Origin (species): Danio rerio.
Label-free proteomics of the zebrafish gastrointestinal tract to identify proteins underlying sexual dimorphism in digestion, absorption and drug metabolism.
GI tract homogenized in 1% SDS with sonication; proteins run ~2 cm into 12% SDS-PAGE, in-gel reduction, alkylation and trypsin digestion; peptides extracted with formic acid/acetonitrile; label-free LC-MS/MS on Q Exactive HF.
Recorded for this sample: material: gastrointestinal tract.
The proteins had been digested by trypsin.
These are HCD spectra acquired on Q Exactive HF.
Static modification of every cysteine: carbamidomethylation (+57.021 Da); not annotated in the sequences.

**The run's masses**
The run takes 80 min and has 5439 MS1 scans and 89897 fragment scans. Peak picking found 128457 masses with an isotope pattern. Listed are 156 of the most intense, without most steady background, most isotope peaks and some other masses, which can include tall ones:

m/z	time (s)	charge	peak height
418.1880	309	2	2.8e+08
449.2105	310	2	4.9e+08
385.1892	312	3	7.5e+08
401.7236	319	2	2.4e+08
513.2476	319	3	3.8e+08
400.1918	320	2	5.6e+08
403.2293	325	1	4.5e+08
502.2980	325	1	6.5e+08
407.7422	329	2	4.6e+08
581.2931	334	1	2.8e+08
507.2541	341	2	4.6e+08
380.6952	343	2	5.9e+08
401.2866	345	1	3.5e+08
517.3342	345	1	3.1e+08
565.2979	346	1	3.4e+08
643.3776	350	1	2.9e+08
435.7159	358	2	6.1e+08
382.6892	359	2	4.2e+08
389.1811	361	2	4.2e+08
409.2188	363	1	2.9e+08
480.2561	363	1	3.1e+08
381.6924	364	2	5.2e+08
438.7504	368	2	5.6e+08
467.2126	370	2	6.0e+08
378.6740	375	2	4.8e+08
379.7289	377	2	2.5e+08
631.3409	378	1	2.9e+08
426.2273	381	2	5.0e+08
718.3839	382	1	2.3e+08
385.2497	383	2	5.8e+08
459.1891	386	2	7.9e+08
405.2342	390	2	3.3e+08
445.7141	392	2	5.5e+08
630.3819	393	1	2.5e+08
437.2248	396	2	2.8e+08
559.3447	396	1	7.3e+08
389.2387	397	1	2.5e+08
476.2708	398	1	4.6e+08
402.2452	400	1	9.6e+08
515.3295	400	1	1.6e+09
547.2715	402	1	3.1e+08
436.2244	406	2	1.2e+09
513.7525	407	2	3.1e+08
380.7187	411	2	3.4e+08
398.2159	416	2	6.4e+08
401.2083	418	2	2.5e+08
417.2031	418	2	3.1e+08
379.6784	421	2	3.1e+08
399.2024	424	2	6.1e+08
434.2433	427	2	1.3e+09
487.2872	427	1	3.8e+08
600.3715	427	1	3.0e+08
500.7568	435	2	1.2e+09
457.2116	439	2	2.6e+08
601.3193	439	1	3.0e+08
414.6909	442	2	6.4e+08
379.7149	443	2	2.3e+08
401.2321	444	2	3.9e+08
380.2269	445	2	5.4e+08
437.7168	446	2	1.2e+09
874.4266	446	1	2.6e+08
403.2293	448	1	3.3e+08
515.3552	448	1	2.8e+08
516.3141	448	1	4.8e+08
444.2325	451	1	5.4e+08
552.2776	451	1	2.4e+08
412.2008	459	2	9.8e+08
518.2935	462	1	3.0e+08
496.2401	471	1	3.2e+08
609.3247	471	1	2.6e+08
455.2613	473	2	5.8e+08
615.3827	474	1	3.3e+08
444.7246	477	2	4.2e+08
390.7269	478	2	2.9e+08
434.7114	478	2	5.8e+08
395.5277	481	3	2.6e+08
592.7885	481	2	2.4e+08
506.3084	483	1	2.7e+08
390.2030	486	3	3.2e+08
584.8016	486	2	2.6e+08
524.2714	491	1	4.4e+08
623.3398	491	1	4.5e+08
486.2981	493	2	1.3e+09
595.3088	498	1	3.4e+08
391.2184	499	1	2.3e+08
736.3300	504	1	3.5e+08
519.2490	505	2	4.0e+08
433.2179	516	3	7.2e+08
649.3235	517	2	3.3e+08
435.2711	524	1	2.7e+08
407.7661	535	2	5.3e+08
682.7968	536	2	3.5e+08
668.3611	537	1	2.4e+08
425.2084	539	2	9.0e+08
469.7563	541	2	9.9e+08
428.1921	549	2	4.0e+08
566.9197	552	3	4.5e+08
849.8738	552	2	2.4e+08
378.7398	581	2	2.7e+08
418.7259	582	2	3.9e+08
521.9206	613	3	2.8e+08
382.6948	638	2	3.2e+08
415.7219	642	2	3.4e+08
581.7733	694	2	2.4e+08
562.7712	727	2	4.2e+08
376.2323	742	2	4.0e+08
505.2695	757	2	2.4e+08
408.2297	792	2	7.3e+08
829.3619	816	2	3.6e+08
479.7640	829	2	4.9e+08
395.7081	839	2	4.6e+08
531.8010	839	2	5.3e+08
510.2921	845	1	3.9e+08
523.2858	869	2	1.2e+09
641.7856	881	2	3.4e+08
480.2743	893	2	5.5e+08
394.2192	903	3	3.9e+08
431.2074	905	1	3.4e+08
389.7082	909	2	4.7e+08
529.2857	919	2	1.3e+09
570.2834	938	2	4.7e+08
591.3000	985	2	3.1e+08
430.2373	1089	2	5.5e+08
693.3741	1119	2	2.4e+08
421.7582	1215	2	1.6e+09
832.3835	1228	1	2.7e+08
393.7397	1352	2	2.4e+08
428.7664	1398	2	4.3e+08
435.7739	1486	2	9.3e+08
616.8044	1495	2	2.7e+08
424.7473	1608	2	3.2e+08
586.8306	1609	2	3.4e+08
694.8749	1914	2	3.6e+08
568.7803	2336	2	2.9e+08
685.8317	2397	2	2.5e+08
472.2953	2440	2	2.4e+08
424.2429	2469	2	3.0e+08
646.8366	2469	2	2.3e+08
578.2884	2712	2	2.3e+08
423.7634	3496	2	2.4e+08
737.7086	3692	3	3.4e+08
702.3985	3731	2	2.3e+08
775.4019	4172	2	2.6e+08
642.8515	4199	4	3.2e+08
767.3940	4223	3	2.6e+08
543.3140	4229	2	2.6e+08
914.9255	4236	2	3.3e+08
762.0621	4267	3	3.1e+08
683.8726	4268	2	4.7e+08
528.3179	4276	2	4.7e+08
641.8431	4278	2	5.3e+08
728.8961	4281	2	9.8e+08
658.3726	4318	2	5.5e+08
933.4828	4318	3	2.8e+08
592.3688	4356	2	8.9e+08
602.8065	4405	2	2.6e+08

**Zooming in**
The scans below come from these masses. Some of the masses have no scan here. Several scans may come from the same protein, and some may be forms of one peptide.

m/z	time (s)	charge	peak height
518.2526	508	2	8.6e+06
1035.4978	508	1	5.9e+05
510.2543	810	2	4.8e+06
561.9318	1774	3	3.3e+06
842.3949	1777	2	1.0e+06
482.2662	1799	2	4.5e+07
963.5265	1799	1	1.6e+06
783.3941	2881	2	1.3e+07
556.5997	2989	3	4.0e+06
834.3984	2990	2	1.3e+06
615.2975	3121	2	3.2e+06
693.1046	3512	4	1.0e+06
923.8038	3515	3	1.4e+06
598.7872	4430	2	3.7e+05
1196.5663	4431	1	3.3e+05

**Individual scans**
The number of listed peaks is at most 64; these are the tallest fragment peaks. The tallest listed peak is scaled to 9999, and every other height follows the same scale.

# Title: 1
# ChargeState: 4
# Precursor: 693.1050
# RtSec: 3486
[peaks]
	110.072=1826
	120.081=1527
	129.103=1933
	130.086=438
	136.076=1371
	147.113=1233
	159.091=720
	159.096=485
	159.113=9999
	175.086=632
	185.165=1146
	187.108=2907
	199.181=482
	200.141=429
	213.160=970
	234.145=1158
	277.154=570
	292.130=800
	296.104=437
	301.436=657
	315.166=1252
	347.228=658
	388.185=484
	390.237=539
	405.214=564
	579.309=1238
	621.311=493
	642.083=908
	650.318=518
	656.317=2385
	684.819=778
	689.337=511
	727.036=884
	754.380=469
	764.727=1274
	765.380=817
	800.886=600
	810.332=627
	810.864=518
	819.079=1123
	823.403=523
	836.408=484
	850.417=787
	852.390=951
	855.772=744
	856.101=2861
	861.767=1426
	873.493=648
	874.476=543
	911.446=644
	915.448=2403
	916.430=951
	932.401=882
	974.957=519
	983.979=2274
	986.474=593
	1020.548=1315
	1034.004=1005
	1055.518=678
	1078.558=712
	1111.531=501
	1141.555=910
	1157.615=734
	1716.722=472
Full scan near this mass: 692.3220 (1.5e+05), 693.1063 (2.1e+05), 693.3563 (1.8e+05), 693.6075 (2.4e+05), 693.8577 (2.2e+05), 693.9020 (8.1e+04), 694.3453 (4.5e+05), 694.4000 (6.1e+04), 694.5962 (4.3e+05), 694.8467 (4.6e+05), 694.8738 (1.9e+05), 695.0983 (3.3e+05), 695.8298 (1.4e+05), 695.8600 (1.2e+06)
Possible identities:
- SVQYLLVHGTADDNVHFQQAAQISK (prob. 0.99)
From: Acta1 protein (dpp4, B5DDZ4)
Identified fragments: {"147.113": "y1", "234.145": "y2", "347.228": "y3", "873.493": "y8", "1020.548": "y9", "1157.615": "y10", "579.309": "y10 2+", "800.886": "y14 2+", "836.408": "y15 2+", "915.448": "y17 2+", "983.979": "y18 2+", "656.317": "y18 3+", "689.337": "y19 3+", "727.036": "y20 3+", "764.727": "y21 3+", "819.079": "y22 3+", "861.767": "y23 3+", "187.108": "b2", "315.166": "b3", "129.103": "y1-H2O", "130.086": "y1-NH3", "974.957": "y18-H2O 2+", "159.113": "a2", "185.165": "LV-CO internal", "213.160": "LV internal", "277.154": "YL internal", "292.130": "QY internal", "390.237": "YLL internal", "405.214": "QYL internal", "110.072": "immonium H", "120.081": "immonium F", "136.076": "immonium Y"}

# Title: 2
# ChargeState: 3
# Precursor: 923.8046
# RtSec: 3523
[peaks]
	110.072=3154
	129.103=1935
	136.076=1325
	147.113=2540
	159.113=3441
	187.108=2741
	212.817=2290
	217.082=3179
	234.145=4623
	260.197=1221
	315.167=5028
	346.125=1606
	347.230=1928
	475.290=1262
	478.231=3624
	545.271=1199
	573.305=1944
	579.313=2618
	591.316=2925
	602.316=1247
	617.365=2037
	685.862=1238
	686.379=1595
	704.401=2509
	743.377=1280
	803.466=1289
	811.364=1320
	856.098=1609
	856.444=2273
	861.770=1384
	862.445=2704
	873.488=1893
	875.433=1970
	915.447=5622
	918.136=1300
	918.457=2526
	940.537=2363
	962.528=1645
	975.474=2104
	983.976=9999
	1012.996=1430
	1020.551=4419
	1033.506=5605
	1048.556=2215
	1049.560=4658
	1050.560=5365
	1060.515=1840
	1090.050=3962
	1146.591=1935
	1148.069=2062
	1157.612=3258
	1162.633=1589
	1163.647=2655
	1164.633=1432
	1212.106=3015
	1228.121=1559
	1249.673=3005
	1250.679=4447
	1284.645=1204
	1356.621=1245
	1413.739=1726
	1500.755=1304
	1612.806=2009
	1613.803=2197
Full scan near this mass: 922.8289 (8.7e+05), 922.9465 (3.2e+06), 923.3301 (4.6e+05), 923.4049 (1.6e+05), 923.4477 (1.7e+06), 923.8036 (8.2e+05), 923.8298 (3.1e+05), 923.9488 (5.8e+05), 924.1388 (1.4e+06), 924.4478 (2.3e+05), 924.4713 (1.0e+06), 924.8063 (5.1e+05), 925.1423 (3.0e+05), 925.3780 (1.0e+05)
The same neutral mass as scan 1, at another charge. Recurring here: scan 1's y3, y8, y9, y10, y10 2+, y17 2+, y18 2+ and y23 3+.
Possible identities:
- SVQYLLVHGTADDNVHFQQAAQISK (prob. 0.99)
From: Acta1 protein (dpp4, B5DDZ4)
Identified fragments: {"147.113": "y1", "234.145": "y2", "347.230": "y3", "475.290": "y4", "617.365": "y6", "873.488": "y8", "1020.551": "y9", "1157.612": "y10", "579.313": "y10 2+", "685.862": "y12 2+", "743.377": "y13 2+", "915.447": "y17 2+", "983.976": "y18 2+", "1033.506": "y19 2+", "1090.050": "y20 2+", "1146.591": "y21 2+", "1228.121": "y22 2+", "861.770": "y23 3+", "187.108": "b2", "315.167": "b3", "478.231": "b4", "591.316": "b5", "704.401": "b6", "803.466": "b7", "940.537": "b8", "1612.806": "b15", "875.433": "b16 2+", "1012.996": "b18 2+", "1148.069": "b21 2+", "1212.106": "b22 2+", "129.103": "y1-H2O", "856.444": "y8-NH3", "975.474": "y18-NH3 2+", "573.305": "b5-H2O", "159.113": "a2", "918.136": "parent-NH3 3+", "110.072": "immonium H", "136.076": "immonium Y", "1613.803": "b15 13C"}

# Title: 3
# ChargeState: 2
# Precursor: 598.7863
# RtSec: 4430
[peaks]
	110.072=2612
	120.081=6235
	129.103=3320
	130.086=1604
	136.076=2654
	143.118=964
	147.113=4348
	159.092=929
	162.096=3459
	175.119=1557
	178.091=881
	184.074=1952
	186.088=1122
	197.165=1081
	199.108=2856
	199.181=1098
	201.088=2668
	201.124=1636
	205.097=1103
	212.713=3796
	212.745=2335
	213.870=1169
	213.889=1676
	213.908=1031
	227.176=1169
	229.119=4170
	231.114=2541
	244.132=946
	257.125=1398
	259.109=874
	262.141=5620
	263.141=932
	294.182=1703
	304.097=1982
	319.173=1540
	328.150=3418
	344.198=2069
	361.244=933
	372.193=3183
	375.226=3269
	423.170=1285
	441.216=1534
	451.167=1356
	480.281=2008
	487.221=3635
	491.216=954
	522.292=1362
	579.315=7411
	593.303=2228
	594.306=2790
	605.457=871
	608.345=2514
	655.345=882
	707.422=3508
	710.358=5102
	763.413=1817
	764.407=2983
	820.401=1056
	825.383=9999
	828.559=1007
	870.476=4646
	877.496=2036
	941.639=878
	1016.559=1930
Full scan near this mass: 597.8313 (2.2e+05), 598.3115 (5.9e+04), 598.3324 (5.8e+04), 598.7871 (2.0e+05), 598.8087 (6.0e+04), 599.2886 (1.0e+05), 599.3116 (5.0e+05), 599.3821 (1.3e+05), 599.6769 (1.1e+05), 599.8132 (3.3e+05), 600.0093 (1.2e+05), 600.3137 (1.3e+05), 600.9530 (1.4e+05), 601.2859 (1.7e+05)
Possible identities:
- (-17.03)-QFIDMGFIDK (prob. 0.99)
From: Acta1 protein (dpp4, B5DDZ4)
Identified fragments: {"147.113": "y1", "262.141": "y2", "375.226": "y3", "522.292": "y4", "579.315": "y5", "710.358": "y6", "825.383": "y7", "259.109": "b2", "372.193": "b3", "487.221": "b4", "129.103": "y1-H2O", "130.086": "y1-NH3", "244.132": "y2-H2O", "231.114": "a2", "344.198": "a3", "304.097": "DMG internal", "451.167": "DMGF internal", "120.081": "immonium F"}

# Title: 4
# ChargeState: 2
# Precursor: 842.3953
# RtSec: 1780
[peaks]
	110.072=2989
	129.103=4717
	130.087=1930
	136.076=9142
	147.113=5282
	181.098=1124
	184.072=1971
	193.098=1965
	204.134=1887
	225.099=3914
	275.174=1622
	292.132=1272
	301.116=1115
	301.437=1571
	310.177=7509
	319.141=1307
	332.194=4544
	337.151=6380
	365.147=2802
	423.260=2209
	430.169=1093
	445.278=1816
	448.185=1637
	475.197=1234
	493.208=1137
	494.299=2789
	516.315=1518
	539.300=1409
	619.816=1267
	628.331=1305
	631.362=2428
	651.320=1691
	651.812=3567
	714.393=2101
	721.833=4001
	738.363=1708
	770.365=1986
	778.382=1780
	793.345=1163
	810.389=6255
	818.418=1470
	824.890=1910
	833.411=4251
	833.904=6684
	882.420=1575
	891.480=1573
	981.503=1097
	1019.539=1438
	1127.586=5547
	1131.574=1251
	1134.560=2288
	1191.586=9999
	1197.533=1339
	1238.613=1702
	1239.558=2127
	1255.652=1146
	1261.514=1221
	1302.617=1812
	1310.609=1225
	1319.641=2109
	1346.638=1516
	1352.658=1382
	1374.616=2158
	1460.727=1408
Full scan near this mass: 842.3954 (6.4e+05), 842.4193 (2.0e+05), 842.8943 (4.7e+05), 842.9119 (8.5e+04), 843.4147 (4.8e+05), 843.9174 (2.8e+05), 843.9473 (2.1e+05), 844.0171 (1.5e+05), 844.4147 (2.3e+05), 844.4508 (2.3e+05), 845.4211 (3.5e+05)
Possible identities:
- GSGYQGDQIM(+15.99)HALYK (prob. 0.99)
From: Acta1 protein (dpp4, B5DDZ4)
Identified fragments: {"147.113": "y1", "310.177": "y2", "423.260": "y3", "494.299": "y4", "631.362": "y5", "778.382": "y6", "891.480": "y7", "1019.539": "y8", "1134.560": "y9", "1191.586": "y10", "1319.641": "y11", "770.365": "y13 2+", "365.147": "b4", "493.208": "b5", "1261.514": "b12", "1374.616": "b13", "129.103": "y1-H2O", "130.087": "y1-NH3", "714.393": "y6-CH4SO", "1127.586": "y10-CH4SO", "1255.652": "y11-CH4SO", "1302.617": "y11-NH3", "651.320": "y11-H2O 2+", "651.812": "y11-NH3 2+", "184.072": "b3-H2O", "475.197": "b5-H2O", "1197.533": "b12-CH4SO", "1310.609": "b13-CH4SO", "337.151": "a4", "292.132": "YQ internal", "301.116": "QGD internal", "110.072": "immonium H", "136.076": "immonium Y"}

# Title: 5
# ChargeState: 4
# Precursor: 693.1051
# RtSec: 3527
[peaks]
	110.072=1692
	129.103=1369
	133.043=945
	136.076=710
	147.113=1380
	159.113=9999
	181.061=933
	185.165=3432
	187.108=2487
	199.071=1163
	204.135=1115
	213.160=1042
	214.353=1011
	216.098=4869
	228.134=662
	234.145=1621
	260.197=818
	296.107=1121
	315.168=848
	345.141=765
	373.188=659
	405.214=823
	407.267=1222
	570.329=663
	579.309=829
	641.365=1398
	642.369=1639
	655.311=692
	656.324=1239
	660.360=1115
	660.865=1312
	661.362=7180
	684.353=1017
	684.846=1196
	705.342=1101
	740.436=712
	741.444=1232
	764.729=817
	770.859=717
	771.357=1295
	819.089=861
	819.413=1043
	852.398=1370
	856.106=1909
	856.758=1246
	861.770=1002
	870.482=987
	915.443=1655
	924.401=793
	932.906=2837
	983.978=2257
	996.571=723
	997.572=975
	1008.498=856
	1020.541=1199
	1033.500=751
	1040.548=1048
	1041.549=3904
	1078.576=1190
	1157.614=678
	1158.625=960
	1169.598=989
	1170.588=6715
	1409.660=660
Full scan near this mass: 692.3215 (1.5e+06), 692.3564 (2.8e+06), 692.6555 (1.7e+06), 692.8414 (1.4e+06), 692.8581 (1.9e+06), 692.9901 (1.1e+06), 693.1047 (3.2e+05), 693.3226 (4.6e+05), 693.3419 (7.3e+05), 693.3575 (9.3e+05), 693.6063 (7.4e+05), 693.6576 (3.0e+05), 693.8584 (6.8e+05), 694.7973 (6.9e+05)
Same precursor as scan 1. Recurring here: scan 1's y10, y10 2+, y17 2+, y18 2+, y18 3+, y21 3+, y22 3+ and y23 3+.
Possible identities:
- SVQYLLVHGTADDNVHFQQAAQISK (prob. 0.90)
From: Acta1 protein (dpp4, B5DDZ4)
Identified fragments: {"147.113": "y1", "234.145": "y2", "1020.541": "y9", "1157.614": "y10", "579.309": "y10 2+", "915.443": "y17 2+", "983.978": "y18 2+", "656.324": "y18 3+", "1033.500": "y19 2+", "764.729": "y21 3+", "819.089": "y22 3+", "861.770": "y23 3+", "187.108": "b2", "315.168": "b3", "129.103": "y1-H2O", "159.113": "a2", "345.141": "GTAD internal", "405.214": "QYL internal", "110.072": "immonium H", "136.076": "immonium Y", "1158.625": "y10 13C"}

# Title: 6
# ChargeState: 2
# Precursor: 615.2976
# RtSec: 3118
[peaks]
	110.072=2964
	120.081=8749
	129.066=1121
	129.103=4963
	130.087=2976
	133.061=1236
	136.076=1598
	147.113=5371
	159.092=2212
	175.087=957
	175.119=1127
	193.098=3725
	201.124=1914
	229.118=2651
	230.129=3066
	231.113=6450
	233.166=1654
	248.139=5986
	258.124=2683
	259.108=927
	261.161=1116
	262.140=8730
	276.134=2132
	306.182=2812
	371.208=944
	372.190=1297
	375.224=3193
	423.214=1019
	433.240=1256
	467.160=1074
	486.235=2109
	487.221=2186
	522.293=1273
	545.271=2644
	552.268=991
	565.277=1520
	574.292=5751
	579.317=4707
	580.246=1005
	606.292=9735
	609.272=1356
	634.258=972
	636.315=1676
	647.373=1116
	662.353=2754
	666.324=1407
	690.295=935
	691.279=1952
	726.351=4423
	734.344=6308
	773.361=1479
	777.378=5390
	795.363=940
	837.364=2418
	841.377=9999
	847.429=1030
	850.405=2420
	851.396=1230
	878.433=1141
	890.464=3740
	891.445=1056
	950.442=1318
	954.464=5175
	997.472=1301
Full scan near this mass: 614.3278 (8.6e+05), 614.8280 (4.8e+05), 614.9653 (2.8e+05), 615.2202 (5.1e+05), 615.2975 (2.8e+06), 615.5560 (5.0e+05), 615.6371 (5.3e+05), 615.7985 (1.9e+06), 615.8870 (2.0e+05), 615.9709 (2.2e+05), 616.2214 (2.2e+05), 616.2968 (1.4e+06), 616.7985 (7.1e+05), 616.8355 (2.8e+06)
Relative to scan 3, this peptide measures about 33.02 Da heavier. Recurring here: scan 3's y1, y2, y3, y4 and y5.
Possible identities:
- QFIDM(+15.99)GFIDK (prob. 0.99)
From: Acta1 protein (dpp4, B5DDZ4)
Identified fragments: {"147.113": "y1", "262.140": "y2", "375.224": "y3", "522.293": "y4", "579.317": "y5", "726.351": "y6", "841.377": "y7", "954.464": "y8", "276.134": "b2", "129.103": "y1-H2O", "130.087": "y1-NH3", "662.353": "y6-CH4SO", "777.378": "y7-CH4SO", "890.464": "y8-CH4SO", "258.124": "b2-H2O", "259.108": "b2-NH3", "371.208": "b3-H2O", "372.190": "b3-NH3", "486.235": "b4-H2O", "487.221": "b4-NH3", "634.258": "b5-NH3", "690.295": "b6-H2O", "691.279": "b6-NH3", "837.364": "b7-H2O", "950.442": "b8-H2O", "248.139": "a2", "606.292": "parent-H2O 2+", "201.124": "ID-CO internal", "229.118": "ID internal", "233.166": "FI-CO internal", "261.161": "FI internal", "467.160": "DM(+15.99)GF internal", "120.081": "immonium F"}
Likely interfering peptide: HDLSVNEEGSQTISAQK [z=3] - y4 433.240, y6 647.373, b6 666.324, b7 795.363

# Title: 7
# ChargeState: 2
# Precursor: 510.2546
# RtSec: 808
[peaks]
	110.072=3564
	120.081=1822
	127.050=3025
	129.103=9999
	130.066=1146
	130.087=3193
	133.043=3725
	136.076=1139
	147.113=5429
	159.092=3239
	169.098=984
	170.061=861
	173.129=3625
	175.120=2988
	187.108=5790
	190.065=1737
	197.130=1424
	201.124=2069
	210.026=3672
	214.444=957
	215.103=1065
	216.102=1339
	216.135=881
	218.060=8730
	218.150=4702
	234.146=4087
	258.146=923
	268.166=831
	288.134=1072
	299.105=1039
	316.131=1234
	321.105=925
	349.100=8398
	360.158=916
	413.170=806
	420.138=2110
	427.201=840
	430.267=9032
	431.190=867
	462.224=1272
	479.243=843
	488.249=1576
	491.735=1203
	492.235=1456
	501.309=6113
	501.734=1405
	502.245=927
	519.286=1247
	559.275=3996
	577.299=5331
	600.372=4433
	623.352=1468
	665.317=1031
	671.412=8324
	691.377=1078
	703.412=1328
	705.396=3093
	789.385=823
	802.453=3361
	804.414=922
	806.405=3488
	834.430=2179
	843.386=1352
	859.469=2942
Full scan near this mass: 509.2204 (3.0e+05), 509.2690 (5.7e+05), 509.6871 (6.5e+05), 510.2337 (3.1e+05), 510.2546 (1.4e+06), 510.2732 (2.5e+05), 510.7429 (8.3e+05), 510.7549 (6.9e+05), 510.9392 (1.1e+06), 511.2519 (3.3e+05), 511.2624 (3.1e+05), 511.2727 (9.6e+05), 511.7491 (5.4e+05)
Possible identities:
- CGMAVAPVSK (prob. 0.99)
From: Acta1 protein (dpp4, B5DDZ4)
Identified fragments: {"147.113": "y1", "234.146": "y2", "430.267": "y4", "501.309": "y5", "600.372": "y6", "671.412": "y7", "802.453": "y8", "859.469": "y9", "218.060": "b2", "349.100": "b3", "420.138": "b4", "129.103": "y1-H2O", "130.087": "y1-NH3", "216.135": "y2-H2O", "133.043": "a1", "190.065": "a2", "321.105": "a3", "169.098": "AP internal", "187.108": "VS internal", "197.130": "PV internal", "268.166": "VAP internal"}

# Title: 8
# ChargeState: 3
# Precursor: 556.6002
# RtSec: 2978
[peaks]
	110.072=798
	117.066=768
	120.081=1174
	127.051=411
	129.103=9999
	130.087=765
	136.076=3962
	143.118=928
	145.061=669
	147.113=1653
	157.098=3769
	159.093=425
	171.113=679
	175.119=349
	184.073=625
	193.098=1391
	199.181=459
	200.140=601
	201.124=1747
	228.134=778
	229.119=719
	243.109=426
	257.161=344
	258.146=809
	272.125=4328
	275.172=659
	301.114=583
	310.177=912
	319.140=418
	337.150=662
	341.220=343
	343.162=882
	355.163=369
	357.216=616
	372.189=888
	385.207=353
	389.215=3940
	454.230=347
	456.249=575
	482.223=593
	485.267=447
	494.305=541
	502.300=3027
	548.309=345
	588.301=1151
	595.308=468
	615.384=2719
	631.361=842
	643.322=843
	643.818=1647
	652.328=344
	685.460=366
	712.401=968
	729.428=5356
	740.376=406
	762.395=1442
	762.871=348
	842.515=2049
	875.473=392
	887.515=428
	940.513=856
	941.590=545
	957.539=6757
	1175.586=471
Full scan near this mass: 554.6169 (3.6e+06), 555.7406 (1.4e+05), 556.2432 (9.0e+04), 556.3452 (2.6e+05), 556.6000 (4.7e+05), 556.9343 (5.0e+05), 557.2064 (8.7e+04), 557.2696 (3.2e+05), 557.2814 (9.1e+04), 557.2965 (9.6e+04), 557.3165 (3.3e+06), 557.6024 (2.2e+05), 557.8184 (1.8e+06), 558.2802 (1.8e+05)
Relative to scan 4, the neutral mass is about 16.00 Da lighter. Shared peaks include that scan's y1, y2, y4 and y5. Shifted by that mass: that scan's y6 to 762.395, y7 to 875.473, y10 to 1175.586.
Possible identities:
- GSGYQGDQIMHALYK (prob. 0.99)
From: Acta1 protein (dpp4, B5DDZ4)
Identified fragments: {"147.113": "y1", "310.177": "y2", "494.305": "y4", "631.361": "y5", "762.395": "y6", "875.473": "y7", "1175.586": "y10", "588.301": "y10 2+", "652.328": "y11 2+", "145.061": "b2", "129.103": "y1-H2O", "130.087": "y1-NH3", "643.322": "y11-H2O 2+", "643.818": "y11-NH3 2+", "127.051": "b2-H2O", "184.073": "b3-H2O", "117.066": "a2", "301.114": "QGD internal", "110.072": "immonium H", "136.076": "immonium Y"}

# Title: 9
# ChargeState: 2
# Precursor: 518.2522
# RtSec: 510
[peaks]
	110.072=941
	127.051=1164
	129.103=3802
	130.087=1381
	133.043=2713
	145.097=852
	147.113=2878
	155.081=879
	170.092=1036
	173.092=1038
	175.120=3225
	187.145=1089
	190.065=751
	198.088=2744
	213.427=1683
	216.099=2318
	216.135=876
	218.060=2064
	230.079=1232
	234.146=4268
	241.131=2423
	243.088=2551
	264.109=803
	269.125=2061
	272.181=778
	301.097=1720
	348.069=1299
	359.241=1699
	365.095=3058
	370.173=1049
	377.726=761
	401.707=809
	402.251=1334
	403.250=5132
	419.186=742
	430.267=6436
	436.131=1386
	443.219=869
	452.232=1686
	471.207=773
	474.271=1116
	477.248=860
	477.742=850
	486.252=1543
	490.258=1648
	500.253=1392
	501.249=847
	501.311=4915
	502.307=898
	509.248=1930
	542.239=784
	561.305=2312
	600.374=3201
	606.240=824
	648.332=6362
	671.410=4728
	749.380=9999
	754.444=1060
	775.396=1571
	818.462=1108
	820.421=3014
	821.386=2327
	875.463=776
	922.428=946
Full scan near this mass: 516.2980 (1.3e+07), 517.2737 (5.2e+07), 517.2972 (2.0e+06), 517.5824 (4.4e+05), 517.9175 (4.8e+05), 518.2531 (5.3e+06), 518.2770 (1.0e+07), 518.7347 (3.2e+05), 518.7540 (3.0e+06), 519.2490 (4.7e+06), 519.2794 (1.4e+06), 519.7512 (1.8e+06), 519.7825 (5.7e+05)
Compared with scan 7, this peptide measures about 16.00 Da heavier. Shared peaks include that scan's b2, y1, y2, y4, y6 and y7. Moved by the same mass: that scan's b3 to 365.095, b4 to 436.131, y9 to 875.463.
Possible identities:
- CGM(+15.99)AVAPVSK (prob. 0.99)
From: Acta1 protein (dpp4, B5DDZ4)
Identified fragments: {"147.113": "y1", "234.146": "y2", "430.267": "y4", "600.374": "y6", "671.410": "y7", "875.463": "y9", "218.060": "b2", "365.095": "b3", "436.131": "b4", "606.240": "b6", "129.103": "y1-H2O", "130.087": "y1-NH3", "216.135": "y2-H2O", "754.444": "y8-CH4SO", "301.097": "b3-CH4SO", "542.239": "b6-CH4SO", "133.043": "a1", "190.065": "a2", "486.252": "parent-CH4SO 2+", "509.248": "parent-H2O 2+"}

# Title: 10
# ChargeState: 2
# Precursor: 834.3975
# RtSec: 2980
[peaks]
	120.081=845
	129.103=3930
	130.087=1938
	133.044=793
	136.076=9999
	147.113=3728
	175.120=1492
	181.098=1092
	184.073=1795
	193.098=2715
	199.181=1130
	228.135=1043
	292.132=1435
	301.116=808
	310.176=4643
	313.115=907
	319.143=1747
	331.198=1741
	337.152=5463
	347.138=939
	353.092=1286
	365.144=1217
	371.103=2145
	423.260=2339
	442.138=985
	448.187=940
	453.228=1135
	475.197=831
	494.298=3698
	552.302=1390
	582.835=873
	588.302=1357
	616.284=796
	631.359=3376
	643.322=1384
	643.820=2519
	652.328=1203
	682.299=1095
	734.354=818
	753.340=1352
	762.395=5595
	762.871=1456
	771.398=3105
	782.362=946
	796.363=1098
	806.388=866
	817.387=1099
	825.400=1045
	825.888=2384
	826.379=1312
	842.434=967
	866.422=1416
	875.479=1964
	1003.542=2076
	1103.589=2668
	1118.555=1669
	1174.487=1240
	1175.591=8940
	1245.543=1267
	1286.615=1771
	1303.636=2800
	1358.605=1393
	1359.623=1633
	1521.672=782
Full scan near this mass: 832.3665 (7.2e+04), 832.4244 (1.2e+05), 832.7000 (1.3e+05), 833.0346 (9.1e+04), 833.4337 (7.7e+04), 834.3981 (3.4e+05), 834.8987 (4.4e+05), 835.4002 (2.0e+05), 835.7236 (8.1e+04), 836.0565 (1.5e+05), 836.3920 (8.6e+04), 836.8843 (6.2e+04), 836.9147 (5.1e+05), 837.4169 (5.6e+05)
Same neutral mass as scan 8, in a different charge state and at about the same time. The peaks in common include that scan's y2, y4, y5, y6, y7, y10, y10 2+ and y11 2+.
Possible identities:
- GSGYQGDQIMHALYK (prob. 0.99)
From: Acta1 protein (dpp4, B5DDZ4)
Identified fragments: {"147.113": "y1", "310.176": "y2", "423.260": "y3", "494.298": "y4", "631.359": "y5", "762.395": "y6", "875.479": "y7", "1003.542": "y8", "1118.555": "y9", "1175.591": "y10", "588.302": "y10 2+", "1303.636": "y11", "652.328": "y11 2+", "365.144": "b4", "1174.487": "b11", "1245.543": "b12", "1358.605": "b13", "1521.672": "b14", "129.103": "y1-H2O", "130.087": "y1-NH3", "1286.615": "y11-NH3", "643.322": "y11-H2O 2+", "643.820": "y11-NH3 2+", "184.073": "b3-H2O", "347.138": "b4-H2O", "475.197": "b5-H2O", "337.152": "a4", "825.400": "parent-H2O 2+", "825.888": "parent-NH3 2+", "292.132": "YQ internal", "301.116": "QGD internal", "453.228": "IMHA internal", "136.076": "immonium Y"}

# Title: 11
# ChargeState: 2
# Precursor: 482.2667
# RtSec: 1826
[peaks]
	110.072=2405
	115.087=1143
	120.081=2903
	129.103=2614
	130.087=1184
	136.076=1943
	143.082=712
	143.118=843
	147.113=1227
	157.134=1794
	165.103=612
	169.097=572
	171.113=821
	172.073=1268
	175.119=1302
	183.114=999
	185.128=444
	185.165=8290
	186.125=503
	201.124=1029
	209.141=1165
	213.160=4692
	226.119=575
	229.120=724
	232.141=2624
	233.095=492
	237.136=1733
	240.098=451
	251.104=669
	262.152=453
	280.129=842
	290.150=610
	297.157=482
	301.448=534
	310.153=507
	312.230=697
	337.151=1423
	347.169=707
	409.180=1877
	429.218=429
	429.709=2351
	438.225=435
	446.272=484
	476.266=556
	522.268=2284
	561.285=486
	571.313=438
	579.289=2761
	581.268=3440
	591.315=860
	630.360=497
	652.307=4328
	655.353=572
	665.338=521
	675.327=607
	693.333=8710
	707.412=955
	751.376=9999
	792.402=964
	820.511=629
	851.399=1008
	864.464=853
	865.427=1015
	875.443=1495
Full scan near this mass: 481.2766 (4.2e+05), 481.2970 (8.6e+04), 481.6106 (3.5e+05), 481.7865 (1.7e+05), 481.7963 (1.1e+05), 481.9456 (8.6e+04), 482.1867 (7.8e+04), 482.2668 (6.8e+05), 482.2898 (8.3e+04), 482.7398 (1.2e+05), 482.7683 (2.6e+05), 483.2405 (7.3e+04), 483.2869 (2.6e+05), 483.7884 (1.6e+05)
Possible identities:
- VIVASFDGR (prob. 0.99)
From: Acta1 protein (dpp4, B5DDZ4)
Identified fragments: {"175.119": "y1", "232.141": "y2", "347.169": "y3", "581.268": "y5", "652.307": "y6", "751.376": "y7", "864.464": "y8", "213.160": "b2", "312.230": "b3", "185.165": "a2", "120.081": "immonium F"}

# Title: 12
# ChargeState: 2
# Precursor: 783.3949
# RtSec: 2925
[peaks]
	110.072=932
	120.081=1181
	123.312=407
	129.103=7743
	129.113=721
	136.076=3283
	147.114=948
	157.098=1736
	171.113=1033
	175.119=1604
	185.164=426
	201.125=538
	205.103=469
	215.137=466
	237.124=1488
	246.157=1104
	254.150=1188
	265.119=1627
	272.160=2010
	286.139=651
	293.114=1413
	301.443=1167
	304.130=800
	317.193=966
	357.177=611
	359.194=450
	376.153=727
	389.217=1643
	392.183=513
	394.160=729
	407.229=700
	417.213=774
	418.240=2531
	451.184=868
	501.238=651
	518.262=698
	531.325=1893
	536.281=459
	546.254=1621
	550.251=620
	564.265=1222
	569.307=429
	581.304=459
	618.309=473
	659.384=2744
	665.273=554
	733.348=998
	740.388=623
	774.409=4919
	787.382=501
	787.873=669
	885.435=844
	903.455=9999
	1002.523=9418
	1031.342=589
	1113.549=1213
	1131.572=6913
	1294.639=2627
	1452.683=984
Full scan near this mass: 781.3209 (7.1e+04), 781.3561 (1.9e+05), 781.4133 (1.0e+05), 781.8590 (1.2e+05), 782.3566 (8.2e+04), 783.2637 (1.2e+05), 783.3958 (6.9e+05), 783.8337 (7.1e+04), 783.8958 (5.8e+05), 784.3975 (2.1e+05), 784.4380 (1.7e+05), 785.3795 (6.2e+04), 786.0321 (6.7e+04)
Possible identities:
- LGTYEVEDQITAAR (prob. 0.99)
From: Acta1 protein (dpp4, B5DDZ4)
Identified fragments: {"175.119": "y1", "246.157": "y2", "317.193": "y3", "418.240": "y4", "531.325": "y5", "659.384": "y6", "774.409": "y7", "903.455": "y8", "1002.523": "y9", "1131.572": "y10", "1294.639": "y11", "1452.683": "y13", "171.113": "b2", "272.160": "b3", "564.265": "b5", "885.435": "y8-H2O", "1113.549": "y10-H2O", "254.150": "b3-H2O", "417.213": "b4-H2O", "546.254": "b5-H2O", "215.137": "IT internal", "237.124": "TY-CO internal", "265.119": "TY internal", "293.114": "YE internal", "357.177": "DQI internal", "376.153": "TYE-H2O internal", "392.183": "YEV internal", "394.160": "TYE internal", "451.184": "GTYE internal", "129.113": "immonium R", "136.076": "immonium Y"}

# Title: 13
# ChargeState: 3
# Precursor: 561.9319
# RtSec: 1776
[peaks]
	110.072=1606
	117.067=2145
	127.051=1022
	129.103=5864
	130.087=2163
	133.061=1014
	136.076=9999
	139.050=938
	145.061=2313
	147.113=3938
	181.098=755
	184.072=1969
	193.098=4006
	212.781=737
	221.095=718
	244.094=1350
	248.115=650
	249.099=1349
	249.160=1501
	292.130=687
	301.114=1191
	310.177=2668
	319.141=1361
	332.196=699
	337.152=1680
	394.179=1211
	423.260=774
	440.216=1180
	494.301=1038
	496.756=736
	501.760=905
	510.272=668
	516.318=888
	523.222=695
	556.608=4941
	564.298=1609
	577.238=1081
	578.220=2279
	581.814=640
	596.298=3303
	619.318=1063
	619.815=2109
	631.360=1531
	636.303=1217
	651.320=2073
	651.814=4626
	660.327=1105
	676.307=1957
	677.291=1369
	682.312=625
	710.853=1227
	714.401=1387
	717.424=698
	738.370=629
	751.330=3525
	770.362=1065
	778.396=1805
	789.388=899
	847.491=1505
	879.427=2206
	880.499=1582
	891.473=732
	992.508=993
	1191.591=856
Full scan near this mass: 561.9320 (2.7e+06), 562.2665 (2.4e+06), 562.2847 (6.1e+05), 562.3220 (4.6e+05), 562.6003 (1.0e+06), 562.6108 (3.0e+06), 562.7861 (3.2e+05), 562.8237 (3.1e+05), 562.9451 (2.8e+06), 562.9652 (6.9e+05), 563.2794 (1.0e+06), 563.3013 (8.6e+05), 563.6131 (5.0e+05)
The same neutral mass as scan 4, at another charge and at about the same time. The peaks in common include that scan's y2, y3, y4, y5, y6, y7, y10 and y13 2+.
Possible identities:
- GSGYQGDQIM(+15.99)HALYK (prob. 0.99)
From: Acta1 protein (dpp4, B5DDZ4)
Identified fragments: {"147.113": "y1", "310.177": "y2", "423.260": "y3", "494.301": "y4", "631.360": "y5", "778.396": "y6", "891.473": "y7", "510.272": "y8 2+", "1191.591": "y10", "596.298": "y10 2+", "660.327": "y11 2+", "770.362": "y13 2+", "145.061": "b2", "129.103": "y1-H2O", "130.087": "y1-NH3", "501.760": "y8-NH3 2+", "564.298": "y10-CH4SO 2+", "651.320": "y11-H2O 2+", "651.814": "y11-NH3 2+", "738.370": "y13-CH4SO 2+", "127.051": "b2-H2O", "184.072": "b3-H2O", "117.067": "a2", "193.098": "GY-CO internal", "221.095": "GY internal", "244.094": "DQ internal", "292.130": "YQ internal", "301.114": "QGD internal", "110.072": "immonium H", "136.076": "immonium Y"}

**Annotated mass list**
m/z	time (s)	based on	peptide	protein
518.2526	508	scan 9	CGM(+15.99)AVAPVSK	dpp4
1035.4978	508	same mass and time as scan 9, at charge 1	CGM(+15.99)AVAPVSK	dpp4
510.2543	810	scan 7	CGMAVAPVSK	dpp4
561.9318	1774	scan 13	GSGYQGDQIM(+15.99)HALYK	dpp4
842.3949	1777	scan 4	GSGYQGDQIM(+15.99)HALYK	dpp4
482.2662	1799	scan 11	VIVASFDGR	dpp4
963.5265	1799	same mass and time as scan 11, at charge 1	VIVASFDGR	dpp4
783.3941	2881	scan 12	LGTYEVEDQITAAR	dpp4
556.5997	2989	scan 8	GSGYQGDQIMHALYK	dpp4
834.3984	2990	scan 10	GSGYQGDQIMHALYK	dpp4
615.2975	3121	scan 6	QFIDM(+15.99)GFIDK	dpp4
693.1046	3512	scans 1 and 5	SVQYLLVHGTADDNVHFQQAAQISK	dpp4
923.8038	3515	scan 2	SVQYLLVHGTADDNVHFQQAAQISK	dpp4
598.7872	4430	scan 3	(-17.03)-QFIDMGFIDK	dpp4
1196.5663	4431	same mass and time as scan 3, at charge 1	(-17.03)-QFIDMGFIDK	dpp4

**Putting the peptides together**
- Scans 1, 2, 3, 4, 5, 6, 7, 8, 9, 10, 11, 12 and 13: 6 peptides of Acta1 protein (dpp4, B5DDZ4). These scans cover residues 554-577, 579-602, 630-639 and 676-700 of its 742 residues.